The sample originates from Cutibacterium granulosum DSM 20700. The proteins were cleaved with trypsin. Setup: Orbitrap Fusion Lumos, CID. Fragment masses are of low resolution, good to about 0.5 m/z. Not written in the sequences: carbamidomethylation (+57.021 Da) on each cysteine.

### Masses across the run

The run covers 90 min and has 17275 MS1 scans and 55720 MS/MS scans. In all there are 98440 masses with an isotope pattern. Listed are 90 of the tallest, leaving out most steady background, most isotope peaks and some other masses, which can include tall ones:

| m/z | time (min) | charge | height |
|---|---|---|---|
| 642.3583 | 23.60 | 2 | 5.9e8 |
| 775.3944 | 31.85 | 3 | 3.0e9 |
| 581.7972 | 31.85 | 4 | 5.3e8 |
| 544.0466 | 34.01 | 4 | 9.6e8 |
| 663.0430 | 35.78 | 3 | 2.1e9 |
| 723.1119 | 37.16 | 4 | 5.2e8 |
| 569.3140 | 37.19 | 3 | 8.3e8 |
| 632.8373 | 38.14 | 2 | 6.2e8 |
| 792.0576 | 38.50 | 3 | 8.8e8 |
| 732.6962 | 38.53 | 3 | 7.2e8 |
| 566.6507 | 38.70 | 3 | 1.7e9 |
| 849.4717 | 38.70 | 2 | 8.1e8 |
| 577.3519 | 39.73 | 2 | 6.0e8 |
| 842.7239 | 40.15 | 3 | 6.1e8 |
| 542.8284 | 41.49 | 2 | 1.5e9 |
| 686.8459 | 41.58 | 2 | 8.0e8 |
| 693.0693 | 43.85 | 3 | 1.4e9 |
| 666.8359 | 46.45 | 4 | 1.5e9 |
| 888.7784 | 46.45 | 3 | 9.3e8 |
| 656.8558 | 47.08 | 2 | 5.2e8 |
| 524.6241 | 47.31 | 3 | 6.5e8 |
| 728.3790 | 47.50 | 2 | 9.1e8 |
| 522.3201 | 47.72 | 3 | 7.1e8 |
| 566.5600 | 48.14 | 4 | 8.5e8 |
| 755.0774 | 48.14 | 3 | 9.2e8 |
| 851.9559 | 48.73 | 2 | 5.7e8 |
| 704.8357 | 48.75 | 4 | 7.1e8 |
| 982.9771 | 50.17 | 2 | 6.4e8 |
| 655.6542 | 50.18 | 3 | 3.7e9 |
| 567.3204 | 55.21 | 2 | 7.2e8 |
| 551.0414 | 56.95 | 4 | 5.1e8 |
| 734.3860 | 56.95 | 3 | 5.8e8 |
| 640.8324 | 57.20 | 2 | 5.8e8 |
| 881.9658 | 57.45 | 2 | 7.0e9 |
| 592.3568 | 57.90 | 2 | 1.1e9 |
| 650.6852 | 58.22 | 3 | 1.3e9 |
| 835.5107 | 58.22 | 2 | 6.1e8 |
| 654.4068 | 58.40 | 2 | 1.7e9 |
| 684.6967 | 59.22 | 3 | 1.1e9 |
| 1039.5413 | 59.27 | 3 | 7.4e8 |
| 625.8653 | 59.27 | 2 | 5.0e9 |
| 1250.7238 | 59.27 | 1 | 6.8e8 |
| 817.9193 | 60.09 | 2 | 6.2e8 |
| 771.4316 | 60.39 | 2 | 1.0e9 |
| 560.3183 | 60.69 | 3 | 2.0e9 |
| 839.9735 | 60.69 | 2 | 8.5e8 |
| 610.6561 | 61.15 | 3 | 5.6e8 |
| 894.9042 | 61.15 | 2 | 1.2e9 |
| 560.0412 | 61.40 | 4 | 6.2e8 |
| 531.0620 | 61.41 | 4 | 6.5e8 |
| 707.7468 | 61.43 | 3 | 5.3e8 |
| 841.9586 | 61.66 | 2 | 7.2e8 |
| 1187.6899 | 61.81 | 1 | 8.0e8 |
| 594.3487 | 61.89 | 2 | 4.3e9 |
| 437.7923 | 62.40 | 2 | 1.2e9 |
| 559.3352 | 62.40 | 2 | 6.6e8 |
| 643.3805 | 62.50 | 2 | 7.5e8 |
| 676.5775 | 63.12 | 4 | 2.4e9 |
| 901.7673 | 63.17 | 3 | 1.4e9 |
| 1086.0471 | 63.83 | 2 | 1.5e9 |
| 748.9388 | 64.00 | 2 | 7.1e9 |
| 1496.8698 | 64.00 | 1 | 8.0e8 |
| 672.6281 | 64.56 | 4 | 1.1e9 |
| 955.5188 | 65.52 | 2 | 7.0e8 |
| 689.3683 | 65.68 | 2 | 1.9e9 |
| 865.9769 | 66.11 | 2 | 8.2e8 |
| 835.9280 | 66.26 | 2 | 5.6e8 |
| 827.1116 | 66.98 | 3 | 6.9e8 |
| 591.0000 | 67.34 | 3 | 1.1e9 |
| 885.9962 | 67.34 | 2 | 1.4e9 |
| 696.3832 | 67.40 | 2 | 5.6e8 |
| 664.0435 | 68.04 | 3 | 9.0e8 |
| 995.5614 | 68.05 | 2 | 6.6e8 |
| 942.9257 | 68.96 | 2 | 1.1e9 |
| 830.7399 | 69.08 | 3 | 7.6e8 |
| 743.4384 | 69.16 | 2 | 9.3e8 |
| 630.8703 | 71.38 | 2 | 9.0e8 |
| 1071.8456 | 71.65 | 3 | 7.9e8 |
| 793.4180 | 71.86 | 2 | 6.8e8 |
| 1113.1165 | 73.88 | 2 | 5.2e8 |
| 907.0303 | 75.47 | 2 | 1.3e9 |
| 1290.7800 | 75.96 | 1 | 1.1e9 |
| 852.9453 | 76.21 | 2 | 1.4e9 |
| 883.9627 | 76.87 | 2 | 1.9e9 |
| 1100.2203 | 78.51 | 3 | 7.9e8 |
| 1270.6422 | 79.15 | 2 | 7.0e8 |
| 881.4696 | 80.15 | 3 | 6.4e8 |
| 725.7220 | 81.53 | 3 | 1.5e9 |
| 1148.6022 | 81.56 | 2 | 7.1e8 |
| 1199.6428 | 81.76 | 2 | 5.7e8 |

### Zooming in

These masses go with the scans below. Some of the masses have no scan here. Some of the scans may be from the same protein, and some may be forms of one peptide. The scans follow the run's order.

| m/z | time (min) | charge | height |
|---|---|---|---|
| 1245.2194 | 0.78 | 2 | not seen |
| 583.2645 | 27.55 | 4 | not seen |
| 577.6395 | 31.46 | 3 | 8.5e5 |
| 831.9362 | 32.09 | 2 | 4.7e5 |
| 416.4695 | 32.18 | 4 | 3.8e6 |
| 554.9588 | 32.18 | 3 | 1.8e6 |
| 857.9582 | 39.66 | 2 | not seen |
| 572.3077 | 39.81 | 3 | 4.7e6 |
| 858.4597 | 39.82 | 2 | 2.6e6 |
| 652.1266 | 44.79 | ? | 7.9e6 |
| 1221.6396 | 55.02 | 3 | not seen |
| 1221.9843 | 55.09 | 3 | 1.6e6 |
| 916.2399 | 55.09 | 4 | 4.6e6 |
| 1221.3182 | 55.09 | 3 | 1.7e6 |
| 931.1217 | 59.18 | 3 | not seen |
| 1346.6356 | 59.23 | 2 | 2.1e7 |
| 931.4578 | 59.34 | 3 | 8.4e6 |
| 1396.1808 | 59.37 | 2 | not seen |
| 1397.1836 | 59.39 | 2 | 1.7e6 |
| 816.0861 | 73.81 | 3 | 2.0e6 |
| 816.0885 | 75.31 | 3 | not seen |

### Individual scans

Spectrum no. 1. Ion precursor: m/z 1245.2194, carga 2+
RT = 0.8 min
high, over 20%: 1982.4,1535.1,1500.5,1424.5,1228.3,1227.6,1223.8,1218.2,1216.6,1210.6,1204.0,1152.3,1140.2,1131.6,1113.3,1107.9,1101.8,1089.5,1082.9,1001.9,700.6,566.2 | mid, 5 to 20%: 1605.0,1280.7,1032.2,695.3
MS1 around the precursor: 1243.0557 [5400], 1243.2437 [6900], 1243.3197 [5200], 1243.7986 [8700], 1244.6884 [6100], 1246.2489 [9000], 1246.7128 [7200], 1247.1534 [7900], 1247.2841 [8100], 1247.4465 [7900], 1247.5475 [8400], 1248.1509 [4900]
Best candidate: unidentified

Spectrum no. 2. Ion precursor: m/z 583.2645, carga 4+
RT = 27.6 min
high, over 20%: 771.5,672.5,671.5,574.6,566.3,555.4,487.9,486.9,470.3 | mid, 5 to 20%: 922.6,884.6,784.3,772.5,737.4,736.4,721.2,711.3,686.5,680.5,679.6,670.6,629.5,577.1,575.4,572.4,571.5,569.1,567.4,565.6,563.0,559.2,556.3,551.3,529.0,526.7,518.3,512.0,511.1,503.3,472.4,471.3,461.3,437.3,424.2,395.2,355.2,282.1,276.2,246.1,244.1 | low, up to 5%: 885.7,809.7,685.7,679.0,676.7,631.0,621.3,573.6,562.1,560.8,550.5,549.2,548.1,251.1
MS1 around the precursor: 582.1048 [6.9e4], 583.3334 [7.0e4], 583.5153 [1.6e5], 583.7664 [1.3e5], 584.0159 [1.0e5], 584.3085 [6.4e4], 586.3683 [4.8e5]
Best candidate: not identified

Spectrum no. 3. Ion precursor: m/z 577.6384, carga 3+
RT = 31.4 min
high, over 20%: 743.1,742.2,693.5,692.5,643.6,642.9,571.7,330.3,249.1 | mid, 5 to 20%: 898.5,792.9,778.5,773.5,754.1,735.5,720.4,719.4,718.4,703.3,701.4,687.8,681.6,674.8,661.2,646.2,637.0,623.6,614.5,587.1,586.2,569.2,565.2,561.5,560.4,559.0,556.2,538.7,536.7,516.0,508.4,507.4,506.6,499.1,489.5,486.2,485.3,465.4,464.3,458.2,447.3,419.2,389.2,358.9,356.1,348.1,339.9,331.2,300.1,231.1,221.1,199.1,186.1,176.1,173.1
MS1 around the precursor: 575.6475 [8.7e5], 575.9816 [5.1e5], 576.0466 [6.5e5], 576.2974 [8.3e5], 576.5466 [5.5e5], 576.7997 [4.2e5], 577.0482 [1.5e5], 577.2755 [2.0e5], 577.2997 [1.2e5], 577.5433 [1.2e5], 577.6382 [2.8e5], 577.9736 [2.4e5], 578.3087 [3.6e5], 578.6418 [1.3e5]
Best candidate: FTVVIVTHNM[Oxidation]QQAAR
Match confidence: 99%
Interpreted peaks: [(221.1, "a2"), (231.1, "b2-H2O"), (249.1, "b2"), (300.1, "y3-NH3"), (330.3, "b3-H2O or b6++"), (348.1, "b3"), (447.3, "b4"), (486.2, "y8++"), (506.6, "b9++"), (536.7, "y9++"), (556.2, "y5-NH3"), (560.4, "b5"), (561.5, "b5 isotope"), (586.2, "y10++"), (642.9, "y11++"), (643.6, "b11++"), (692.5, "y12++"), (720.4, "y6"), (742.2, "y13++")]

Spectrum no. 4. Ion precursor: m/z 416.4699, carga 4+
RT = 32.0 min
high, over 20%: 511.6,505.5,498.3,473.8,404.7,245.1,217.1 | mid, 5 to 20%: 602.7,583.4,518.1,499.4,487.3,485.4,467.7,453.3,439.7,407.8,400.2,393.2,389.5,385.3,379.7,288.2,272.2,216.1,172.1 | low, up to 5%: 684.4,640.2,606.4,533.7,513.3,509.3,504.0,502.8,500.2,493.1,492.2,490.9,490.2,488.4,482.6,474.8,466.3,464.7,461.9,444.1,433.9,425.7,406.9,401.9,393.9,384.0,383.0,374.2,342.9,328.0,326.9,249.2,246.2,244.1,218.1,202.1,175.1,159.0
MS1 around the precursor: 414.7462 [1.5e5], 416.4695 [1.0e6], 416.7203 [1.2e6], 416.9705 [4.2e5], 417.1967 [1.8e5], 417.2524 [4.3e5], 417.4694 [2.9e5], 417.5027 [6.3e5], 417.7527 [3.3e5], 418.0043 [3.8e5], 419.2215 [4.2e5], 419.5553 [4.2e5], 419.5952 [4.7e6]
Best candidate: MLSQHSGHTWLLPR
Match confidence: 99%
Interpreted peaks: [(159.0, "imm(W)"), (175.1, "y1"), (217.1, "a2"), (245.1, "b2"), (272.2, "y2"), (385.3, "y3"), (389.5, "b10+++"), (473.8, "y12+++"), (498.3, "y4"), (499.4, "y4 isotope"), (511.6, "y13+++")]

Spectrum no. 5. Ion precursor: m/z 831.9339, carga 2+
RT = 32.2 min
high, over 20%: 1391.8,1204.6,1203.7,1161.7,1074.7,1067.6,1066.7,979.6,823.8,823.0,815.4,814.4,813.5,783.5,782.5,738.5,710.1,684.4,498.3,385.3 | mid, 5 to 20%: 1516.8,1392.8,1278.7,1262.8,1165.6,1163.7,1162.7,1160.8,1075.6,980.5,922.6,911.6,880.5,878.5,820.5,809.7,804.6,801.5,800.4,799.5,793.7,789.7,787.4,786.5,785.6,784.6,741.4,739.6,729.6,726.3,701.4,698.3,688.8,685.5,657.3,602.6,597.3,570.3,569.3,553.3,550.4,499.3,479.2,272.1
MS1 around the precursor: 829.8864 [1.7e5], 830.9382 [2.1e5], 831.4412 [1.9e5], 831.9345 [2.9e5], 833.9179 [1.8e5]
The same neutral mass as scan 4, in a different charge state and at about the same time. The peaks in common include that scan's y2, y3 and y4.
Best candidate: MLSQHSGHTWLLPR
Match confidence: 99%
Interpreted peaks: [(272.1, "y2"), (385.3, "y3"), (498.3, "y4"), (569.3, "a5"), (597.3, "b5"), (602.6, "y10++"), (684.4, "y5"), (685.5, "y5 isotope"), (710.1, "y12++"), (741.4, "b7"), (785.6, "y6"), (823.0, "precursor-H2O++"), (878.5, "b8"), (922.6, "y7"), (979.6, "y8"), (980.5, "y8 isotope"), (1066.7, "y9"), (1067.6, "y9 isotope"), (1165.6, "b10"), (1203.7, "y10"), (1278.7, "b11"), (1391.8, "b12"), (1392.8, "b12 isotope")]

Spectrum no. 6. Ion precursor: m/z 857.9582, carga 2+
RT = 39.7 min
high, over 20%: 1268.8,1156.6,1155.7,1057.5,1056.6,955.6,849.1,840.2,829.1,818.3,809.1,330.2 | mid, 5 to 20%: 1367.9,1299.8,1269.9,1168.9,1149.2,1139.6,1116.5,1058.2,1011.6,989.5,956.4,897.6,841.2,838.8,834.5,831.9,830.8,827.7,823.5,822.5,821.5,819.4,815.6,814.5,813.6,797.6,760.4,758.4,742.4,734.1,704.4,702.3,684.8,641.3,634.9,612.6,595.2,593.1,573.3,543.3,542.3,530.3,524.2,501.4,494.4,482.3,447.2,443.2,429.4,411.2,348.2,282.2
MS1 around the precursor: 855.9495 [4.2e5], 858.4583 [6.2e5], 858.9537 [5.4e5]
Relative to scan 3, this peptide measures about 15.99 Da lighter. Shared peaks include that scan's b3 and b4. Moved by the same mass, divided by the ion's charge: scan 3's y6 to 704.4, y11++ to 634.9, y13++ to 734.1.
Best candidate: FTVVIVTHNMQQAAR
Match confidence: 99%
Interpreted peaks: [(330.2, "b3-H2O"), (348.2, "b3"), (429.4, "b4-H2O"), (447.2, "b4"), (542.3, "b5-H2O"), (543.3, "b5-H2O isotope"), (573.3, "y5"), (634.9, "y11++"), (704.4, "y6"), (734.1, "y13++"), (742.4, "b7-H2O"), (760.4, "b7"), (818.3, "y7"), (819.4, "y7 isotope"), (849.1, "precursor-H2O++"), (897.6, "b8"), (955.6, "y8"), (956.4, "y8 isotope"), (1011.6, "b9"), (1056.6, "y9"), (1057.5, "y9 isotope"), (1155.7, "y10"), (1156.6, "y10 isotope"), (1268.8, "y11"), (1269.9, "y11 isotope"), (1367.9, "y12")]

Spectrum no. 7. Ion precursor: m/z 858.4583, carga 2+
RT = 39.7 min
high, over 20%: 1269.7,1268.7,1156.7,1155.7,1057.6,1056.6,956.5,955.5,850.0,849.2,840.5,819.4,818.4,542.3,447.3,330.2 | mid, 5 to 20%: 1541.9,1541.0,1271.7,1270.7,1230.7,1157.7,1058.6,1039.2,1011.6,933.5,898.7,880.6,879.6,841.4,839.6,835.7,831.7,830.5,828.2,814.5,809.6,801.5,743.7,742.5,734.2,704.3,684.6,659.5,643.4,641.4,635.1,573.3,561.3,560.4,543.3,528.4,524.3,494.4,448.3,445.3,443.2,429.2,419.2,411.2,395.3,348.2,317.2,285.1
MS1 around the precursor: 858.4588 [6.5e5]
Best candidate: FTVVIVTHNMQQAAR with an M+1 precursor
Match confidence: 99%
Interpreted peaks: [(317.2, "y3"), (330.2, "b3-H2O"), (348.2, "b3"), (429.2, "b4-H2O"), (445.3, "y4"), (447.3, "b4"), (448.3, "b4 isotope"), (542.3, "b5-H2O"), (560.4, "b5"), (573.3, "y5"), (635.1, "y11++"), (641.4, "b6-H2O"), (659.5, "b6"), (684.6, "y12++"), (704.3, "y6"), (734.2, "y13++"), (742.5, "b7-H2O"), (801.5, "y7-NH3"), (818.4, "y7"), (819.4, "y7 isotope"), (849.2, "precursor-H2O++"), (879.6, "b8-H2O"), (955.5, "y8"), (956.5, "y8 isotope"), (1011.6, "b9"), (1056.6, "y9"), (1057.6, "y9 isotope"), (1155.7, "y10"), (1156.7, "y10 isotope"), (1268.7, "y11"), (1541.0, "b14"), (1541.9, "b14 isotope")]

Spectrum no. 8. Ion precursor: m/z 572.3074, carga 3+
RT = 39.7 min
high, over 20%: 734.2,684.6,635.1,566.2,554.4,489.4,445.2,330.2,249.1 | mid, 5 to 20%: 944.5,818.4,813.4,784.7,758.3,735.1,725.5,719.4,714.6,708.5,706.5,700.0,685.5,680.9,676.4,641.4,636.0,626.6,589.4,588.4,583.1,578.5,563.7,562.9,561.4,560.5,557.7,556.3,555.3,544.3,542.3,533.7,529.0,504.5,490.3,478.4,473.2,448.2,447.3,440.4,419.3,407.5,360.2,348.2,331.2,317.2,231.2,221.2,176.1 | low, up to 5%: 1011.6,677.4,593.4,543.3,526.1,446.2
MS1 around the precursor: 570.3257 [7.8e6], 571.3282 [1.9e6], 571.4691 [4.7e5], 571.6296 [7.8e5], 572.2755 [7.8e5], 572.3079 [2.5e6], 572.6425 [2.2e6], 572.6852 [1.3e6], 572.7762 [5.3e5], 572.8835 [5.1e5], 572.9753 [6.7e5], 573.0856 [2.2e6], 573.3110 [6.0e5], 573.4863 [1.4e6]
Same neutral mass as scan 6, at another charge and at about the same time. The peaks in common include scan 6's b3, b4, b9, y7, y11++ and y13++.
Best candidate: FTVVIVTHNMQQAAR
Match confidence: 99%
Interpreted peaks: [(221.2, "a2"), (231.2, "b2-H2O"), (249.1, "b2"), (317.2, "y3"), (330.2, "b3-H2O or b6++"), (348.2, "b3"), (419.3, "a4"), (445.2, "y4"), (446.2, "y4 isotope"), (447.3, "b4"), (448.2, "b4 isotope"), (478.4, "y8++"), (529.0, "y9++"), (542.3, "b5-H2O"), (560.5, "b5"), (562.9, "b10-H2O++"), (578.5, "y10++"), (635.1, "y11++"), (641.4, "b6-H2O"), (684.6, "y12++"), (700.0, "b12++"), (734.2, "y13++"), (784.7, "y14++"), (818.4, "y7"), (1011.6, "b9")]

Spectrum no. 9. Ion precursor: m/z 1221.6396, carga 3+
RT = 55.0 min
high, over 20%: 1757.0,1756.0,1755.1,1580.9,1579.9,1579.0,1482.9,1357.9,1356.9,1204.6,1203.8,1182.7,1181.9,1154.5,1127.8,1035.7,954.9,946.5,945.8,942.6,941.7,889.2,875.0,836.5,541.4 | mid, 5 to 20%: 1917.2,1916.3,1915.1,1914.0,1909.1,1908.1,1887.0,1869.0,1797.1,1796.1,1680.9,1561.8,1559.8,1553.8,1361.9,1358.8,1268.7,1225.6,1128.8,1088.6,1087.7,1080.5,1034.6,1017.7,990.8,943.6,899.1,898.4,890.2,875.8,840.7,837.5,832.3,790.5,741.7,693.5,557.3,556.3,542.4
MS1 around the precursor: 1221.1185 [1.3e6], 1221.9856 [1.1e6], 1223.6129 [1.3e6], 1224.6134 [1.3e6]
Best candidate: ALEIVGHN[Deamidated]RPAPITTHSIPVSDGGDADSITVPLVGR
Match confidence: 45%
Alternative assignments: anything else (confidence 55%)
Interpreted peaks: [(541.4, "y5"), (542.4, "y5 isotope"), (741.7, "y7"), (941.7, "y9"), (942.6, "y9 isotope"), (1087.7, "b21-H2O++"), (1127.8, "y11"), (1128.8, "y11 isotope"), (1154.5, "b22++"), (1268.7, "b25++"), (1356.9, "y14"), (1361.9, "b27++"), (1561.8, "b31++"), (1755.1, "y18"), (1796.1, "b17"), (1797.1, "b17 isotope")]

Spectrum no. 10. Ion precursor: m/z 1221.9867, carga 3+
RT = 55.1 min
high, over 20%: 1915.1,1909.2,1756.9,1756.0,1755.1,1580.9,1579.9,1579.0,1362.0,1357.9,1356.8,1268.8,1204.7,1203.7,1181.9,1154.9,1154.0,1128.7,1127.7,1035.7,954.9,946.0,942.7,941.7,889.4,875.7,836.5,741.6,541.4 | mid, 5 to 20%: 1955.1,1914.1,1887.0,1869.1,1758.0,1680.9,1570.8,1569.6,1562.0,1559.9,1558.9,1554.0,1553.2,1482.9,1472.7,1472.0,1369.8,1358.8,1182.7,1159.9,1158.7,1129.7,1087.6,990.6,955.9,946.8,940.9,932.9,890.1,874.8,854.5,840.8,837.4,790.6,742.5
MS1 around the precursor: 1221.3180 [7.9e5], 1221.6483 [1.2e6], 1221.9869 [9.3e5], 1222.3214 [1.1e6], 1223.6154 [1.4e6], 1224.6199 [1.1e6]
Best candidate: ALEIVGHN[Deamidated]RPAPITTHSIPVSDGGDADSITVPLVGR with an M+1 precursor
Match confidence: 75%
Alternative assignments: ALEIVGHNRPAPITTHSIPVSDGGDADSITVPLVGR with an M+2 precursor (confidence 15%)
The extra dalton could be deamidation or an isotope peak.
Interpreted peaks for the leading candidate: [(541.4, "y5"), (741.6, "y7"), (742.5, "y7 isotope"), (854.5, "y8"), (941.7, "y9"), (942.7, "y9 isotope"), (1087.6, "b21-H2O++"), (1127.7, "y11"), (1128.7, "y11 isotope"), (1154.0, "b22++"), (1268.8, "b25++"), (1356.8, "y14"), (1357.9, "y14 isotope"), (1362.0, "b27++"), (1369.8, "b13"), (1558.9, "y16"), (1559.9, "y16 isotope"), (1562.0, "b31++"), (1569.6, "y31++"), (1755.1, "y18"), (1756.0, "y18 isotope"), (1909.2, "b18"), (1955.1, "y20")]

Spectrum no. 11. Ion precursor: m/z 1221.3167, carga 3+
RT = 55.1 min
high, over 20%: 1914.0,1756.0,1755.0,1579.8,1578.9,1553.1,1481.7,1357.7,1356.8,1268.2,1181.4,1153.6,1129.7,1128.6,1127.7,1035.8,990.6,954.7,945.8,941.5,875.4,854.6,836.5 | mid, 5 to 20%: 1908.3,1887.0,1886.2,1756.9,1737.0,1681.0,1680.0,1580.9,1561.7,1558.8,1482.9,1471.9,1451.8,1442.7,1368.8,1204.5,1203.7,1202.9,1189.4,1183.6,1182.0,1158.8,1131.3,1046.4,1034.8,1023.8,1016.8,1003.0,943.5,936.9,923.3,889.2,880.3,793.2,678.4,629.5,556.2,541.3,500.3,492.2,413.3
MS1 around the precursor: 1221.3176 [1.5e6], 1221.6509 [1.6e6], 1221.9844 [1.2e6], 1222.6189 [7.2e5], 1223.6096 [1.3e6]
Best candidate: ALEIVGHNRPAPITTHSIPVSDGGDADSITVPLVGR
Match confidence: 90%
Interpreted peaks: [(541.3, "y5"), (854.6, "y8"), (941.5, "y9"), (945.8, "b18-H2O++"), (954.7, "b18++"), (990.6, "b9"), (1003.0, "b19++"), (1046.4, "y31+++ or y21++"), (1127.7, "y11"), (1128.6, "y11 isotope"), (1153.6, "b22++"), (1158.8, "b11"), (1268.2, "b25++"), (1356.8, "y14"), (1357.7, "y14 isotope"), (1368.8, "b13"), (1451.8, "b14-H2O"), (1471.9, "y15 or y29++"), (1558.8, "y16"), (1561.7, "b31++"), (1680.0, "a16"), (1737.0, "y18-H2O"), (1755.0, "y18"), (1756.0, "y18 isotope")]

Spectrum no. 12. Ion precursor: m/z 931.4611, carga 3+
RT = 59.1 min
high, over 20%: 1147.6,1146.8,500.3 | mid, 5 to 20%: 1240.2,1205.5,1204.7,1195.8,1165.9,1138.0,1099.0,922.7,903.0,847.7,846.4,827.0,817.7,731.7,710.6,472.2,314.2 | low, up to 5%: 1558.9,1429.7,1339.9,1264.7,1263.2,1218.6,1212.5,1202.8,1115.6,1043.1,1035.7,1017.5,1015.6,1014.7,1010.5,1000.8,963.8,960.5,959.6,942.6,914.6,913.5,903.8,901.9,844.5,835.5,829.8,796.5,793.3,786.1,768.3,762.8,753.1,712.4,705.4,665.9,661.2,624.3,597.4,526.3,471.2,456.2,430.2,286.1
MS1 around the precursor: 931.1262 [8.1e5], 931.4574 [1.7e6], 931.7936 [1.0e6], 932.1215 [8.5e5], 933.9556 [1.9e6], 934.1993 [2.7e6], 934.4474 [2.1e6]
Best candidate: unidentified

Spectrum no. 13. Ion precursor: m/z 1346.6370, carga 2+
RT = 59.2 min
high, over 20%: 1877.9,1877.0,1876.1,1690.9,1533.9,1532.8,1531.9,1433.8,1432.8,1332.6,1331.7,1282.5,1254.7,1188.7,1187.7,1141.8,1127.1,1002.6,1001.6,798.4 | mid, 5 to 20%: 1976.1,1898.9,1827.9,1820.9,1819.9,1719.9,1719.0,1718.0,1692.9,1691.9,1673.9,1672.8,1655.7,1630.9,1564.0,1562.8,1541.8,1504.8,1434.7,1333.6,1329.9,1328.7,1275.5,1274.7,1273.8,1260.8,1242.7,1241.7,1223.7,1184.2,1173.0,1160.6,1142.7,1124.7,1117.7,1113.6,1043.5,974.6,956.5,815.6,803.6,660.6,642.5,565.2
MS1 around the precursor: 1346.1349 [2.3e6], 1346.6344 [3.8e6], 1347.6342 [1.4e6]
Best candidate: no confident match

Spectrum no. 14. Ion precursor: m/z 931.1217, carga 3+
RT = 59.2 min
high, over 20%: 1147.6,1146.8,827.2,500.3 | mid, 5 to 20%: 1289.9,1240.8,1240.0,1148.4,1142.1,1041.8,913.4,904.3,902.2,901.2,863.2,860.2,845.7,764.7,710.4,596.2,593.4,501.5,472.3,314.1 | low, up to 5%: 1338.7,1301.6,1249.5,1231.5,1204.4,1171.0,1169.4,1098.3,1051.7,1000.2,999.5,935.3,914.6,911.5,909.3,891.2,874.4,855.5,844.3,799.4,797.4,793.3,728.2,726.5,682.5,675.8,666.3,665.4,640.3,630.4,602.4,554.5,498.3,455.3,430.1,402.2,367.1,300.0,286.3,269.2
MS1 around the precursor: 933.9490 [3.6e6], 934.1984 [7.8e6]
Best candidate: DVVWPLPDATHVLPGHGGSTQMGYEK
Match confidence: 90%
Interpreted peaks: [(314.1, "b3"), (500.3, "b4"), (501.5, "b4 isotope"), (710.4, "b6"), (799.4, "b15++"), (827.2, "y23+++"), (1041.8, "y20++"), (1146.8, "y22++"), (1231.5, "b11"), (1240.0, "y23++"), (1338.7, "y25++")]

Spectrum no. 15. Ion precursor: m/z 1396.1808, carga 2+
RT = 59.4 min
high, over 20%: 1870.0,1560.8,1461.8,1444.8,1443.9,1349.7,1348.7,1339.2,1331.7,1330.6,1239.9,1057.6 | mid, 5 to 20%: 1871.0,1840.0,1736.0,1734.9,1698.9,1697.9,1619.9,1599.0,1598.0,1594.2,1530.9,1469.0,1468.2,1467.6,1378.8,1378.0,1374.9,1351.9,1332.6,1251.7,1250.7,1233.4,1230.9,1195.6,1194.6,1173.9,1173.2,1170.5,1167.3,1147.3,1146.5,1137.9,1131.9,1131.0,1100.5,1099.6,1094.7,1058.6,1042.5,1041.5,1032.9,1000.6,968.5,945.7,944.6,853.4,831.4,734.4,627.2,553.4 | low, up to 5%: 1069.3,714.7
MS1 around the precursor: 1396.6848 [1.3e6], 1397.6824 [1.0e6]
Best candidate: DVVWPLPDATHVLPGHGGSTQMGYEK
Match confidence: 99%
Interpreted peaks: [(1000.6, "y9"), (1057.6, "y10"), (1058.6, "y10 isotope"), (1094.7, "b10"), (1137.9, "y22-H2O++"), (1146.5, "y22++"), (1194.6, "y11"), (1195.6, "y11 isotope"), (1239.9, "y23++"), (1251.7, "y12"), (1330.6, "b12"), (1331.7, "b12 isotope"), (1348.7, "y13"), (1349.7, "y13 isotope"), (1443.9, "b13"), (1444.8, "b13 isotope"), (1461.8, "y14"), (1560.8, "y15"), (1598.0, "b15"), (1697.9, "y16"), (1734.9, "b16"), (1736.0, "b16 isotope"), (1870.0, "y18"), (1871.0, "y18 isotope")]

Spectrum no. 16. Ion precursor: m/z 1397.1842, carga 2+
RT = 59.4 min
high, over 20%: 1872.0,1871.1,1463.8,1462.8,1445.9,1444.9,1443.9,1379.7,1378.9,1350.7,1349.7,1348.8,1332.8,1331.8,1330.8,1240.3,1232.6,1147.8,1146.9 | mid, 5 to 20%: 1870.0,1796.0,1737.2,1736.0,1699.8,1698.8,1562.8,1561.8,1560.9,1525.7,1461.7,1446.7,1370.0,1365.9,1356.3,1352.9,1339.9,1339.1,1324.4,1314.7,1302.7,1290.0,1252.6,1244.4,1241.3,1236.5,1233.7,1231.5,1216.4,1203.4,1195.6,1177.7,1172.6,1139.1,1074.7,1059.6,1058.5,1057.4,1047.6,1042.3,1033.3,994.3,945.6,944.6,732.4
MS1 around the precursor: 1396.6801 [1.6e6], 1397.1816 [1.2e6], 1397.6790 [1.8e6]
Best candidate: DVVWPLPDATHVLPGHGGSTQ[Deamidated]MGYEK with an M+1 precursor
Match confidence: 90%
Interpreted peaks: [(944.6, "y8"), (1042.3, "y20++"), (1058.5, "y10"), (1059.6, "y10 isotope"), (1177.7, "b23++ or y11-H2O"), (1195.6, "y11"), (1240.3, "y23++"), (1252.6, "y12"), (1290.0, "y24++"), (1302.7, "a12"), (1314.7, "b25-H2O++"), (1330.8, "b12"), (1349.7, "y13"), (1350.7, "y13 isotope"), (1443.9, "b13"), (1462.8, "y14"), (1463.8, "y14 isotope"), (1561.8, "y15"), (1698.8, "y16"), (1699.8, "y16 isotope"), (1871.1, "y18"), (1872.0, "y18 isotope")]

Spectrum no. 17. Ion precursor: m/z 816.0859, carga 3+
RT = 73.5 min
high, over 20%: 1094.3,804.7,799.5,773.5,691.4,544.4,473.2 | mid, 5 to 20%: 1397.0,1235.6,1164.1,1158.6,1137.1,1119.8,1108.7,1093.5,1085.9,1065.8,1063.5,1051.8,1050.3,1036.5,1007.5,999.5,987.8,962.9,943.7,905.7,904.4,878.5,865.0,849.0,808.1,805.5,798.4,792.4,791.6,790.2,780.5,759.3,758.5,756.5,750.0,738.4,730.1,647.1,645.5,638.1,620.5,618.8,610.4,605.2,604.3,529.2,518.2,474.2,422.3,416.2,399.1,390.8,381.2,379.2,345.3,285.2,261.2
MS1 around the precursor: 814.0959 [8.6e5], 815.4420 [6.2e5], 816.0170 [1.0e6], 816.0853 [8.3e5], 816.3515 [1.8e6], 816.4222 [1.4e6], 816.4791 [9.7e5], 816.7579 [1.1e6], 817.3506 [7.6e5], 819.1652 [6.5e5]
Best candidate: FVDEEHGPIIFSGDVLFAGAIGR
Match confidence: 90%
Interpreted peaks: [(345.3, "y3"), (379.2, "b6++"), (416.2, "y4"), (473.2, "y5"), (474.2, "y5 isotope"), (544.4, "y6"), (620.5, "b5"), (691.4, "y7"), (804.7, "y8"), (805.5, "y8 isotope"), (808.1, "y16-H2O++"), (878.5, "b16++"), (987.8, "b18++"), (1051.8, "b20++")]

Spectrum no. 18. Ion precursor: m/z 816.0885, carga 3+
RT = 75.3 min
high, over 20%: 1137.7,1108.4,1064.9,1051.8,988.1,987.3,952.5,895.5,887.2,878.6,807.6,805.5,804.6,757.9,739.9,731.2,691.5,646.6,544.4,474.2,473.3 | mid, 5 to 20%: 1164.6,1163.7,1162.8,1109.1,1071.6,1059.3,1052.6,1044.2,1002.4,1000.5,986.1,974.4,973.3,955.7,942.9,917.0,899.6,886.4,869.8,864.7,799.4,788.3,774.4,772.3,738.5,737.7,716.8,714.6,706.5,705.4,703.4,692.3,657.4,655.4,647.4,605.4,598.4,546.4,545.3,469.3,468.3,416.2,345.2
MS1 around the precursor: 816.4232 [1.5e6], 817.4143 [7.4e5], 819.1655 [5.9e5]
Same precursor as scan 17, but 2 min later. Shared peaks include that scan's b16++, b20++, y4, y5, y6, y7 and y8.
Best candidate: FVDEEHGPIIFSGDVLFAGAIGR
Match confidence: 99%
Interpreted peaks: [(345.2, "y3 or b3-NH3"), (416.2, "y4"), (473.3, "y5"), (474.2, "y5 isotope"), (544.4, "y6"), (545.3, "y6 isotope"), (655.4, "y13++"), (691.5, "y7"), (692.3, "y7 isotope"), (772.3, "b14++"), (804.6, "y8"), (805.5, "y8 isotope"), (878.6, "b16++"), (1051.8, "b20++"), (1108.4, "b21++"), (1137.7, "b10"), (1162.8, "y12"), (1163.7, "y12 isotope")]

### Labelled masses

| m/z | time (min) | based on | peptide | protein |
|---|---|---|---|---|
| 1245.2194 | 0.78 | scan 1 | unknown | - |
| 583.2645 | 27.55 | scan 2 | unknown | - |
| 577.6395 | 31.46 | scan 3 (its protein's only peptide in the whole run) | FTVVIVTHNM[Oxidation]QQAAR | pstB (rests on one peptide) |
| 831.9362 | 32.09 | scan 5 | MLSQHSGHTWLLPR | lexA |
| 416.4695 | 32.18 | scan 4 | MLSQHSGHTWLLPR | lexA |
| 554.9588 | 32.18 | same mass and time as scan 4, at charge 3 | MLSQHSGHTWLLPR | lexA |
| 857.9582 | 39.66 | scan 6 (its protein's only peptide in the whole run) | FTVVIVTHNMQQAAR | pstB (rests on one peptide) |
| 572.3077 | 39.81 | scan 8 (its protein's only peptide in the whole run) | FTVVIVTHNMQQAAR | pstB (rests on one peptide) |
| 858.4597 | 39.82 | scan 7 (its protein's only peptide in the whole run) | FTVVIVTHNMQQAAR with an M+1 precursor | pstB (rests on one peptide) |
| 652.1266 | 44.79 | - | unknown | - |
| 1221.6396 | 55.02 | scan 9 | ALEIVGHN[Deamidated]RPAPITTHSIPVSDGGDADSITVPLVGR (only a guess) | lexA, if the peptide is right |
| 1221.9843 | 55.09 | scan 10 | ALEIVGHN[Deamidated]RPAPITTHSIPVSDGGDADSITVPLVGR with an M+1 precursor (uncertain) | lexA |
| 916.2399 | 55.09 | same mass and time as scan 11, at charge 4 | ALEIVGHNRPAPITTHSIPVSDGGDADSITVPLVGR | lexA |
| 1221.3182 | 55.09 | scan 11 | ALEIVGHNRPAPITTHSIPVSDGGDADSITVPLVGR | lexA |
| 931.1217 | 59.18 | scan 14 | DVVWPLPDATHVLPGHGGSTQMGYEK | Beta-lactamase (A0A9X5R489) |
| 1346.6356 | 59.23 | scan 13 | unknown | - |
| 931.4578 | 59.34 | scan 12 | unknown | - |
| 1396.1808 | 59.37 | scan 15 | DVVWPLPDATHVLPGHGGSTQMGYEK | Beta-lactamase (A0A9X5R489) |
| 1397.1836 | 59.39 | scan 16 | DVVWPLPDATHVLPGHGGSTQ[Deamidated]MGYEK with an M+1 precursor | Beta-lactamase (A0A9X5R489) |
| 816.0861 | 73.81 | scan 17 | FVDEEHGPIIFSGDVLFAGAIGR | Beta-lactamase (A0A9X5R489) |
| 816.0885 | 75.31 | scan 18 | FVDEEHGPIIFSGDVLFAGAIGR | Beta-lactamase (A0A9X5R489) |

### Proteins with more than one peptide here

- Scans 4, 5, 10 and 11: 2 peptides of LexA repressor (lexA, U1GJM1). These scans cover residues 91-126 and 202-215 of its 240 residues. Scan 9 may belong here too.
- Scans 14, 15, 16, 17 and 18: 2 peptides of Beta-lactamase (L860_04220, A0A9X5R489). These scans cover residues 150-172 and 189-214 of its 222 residues.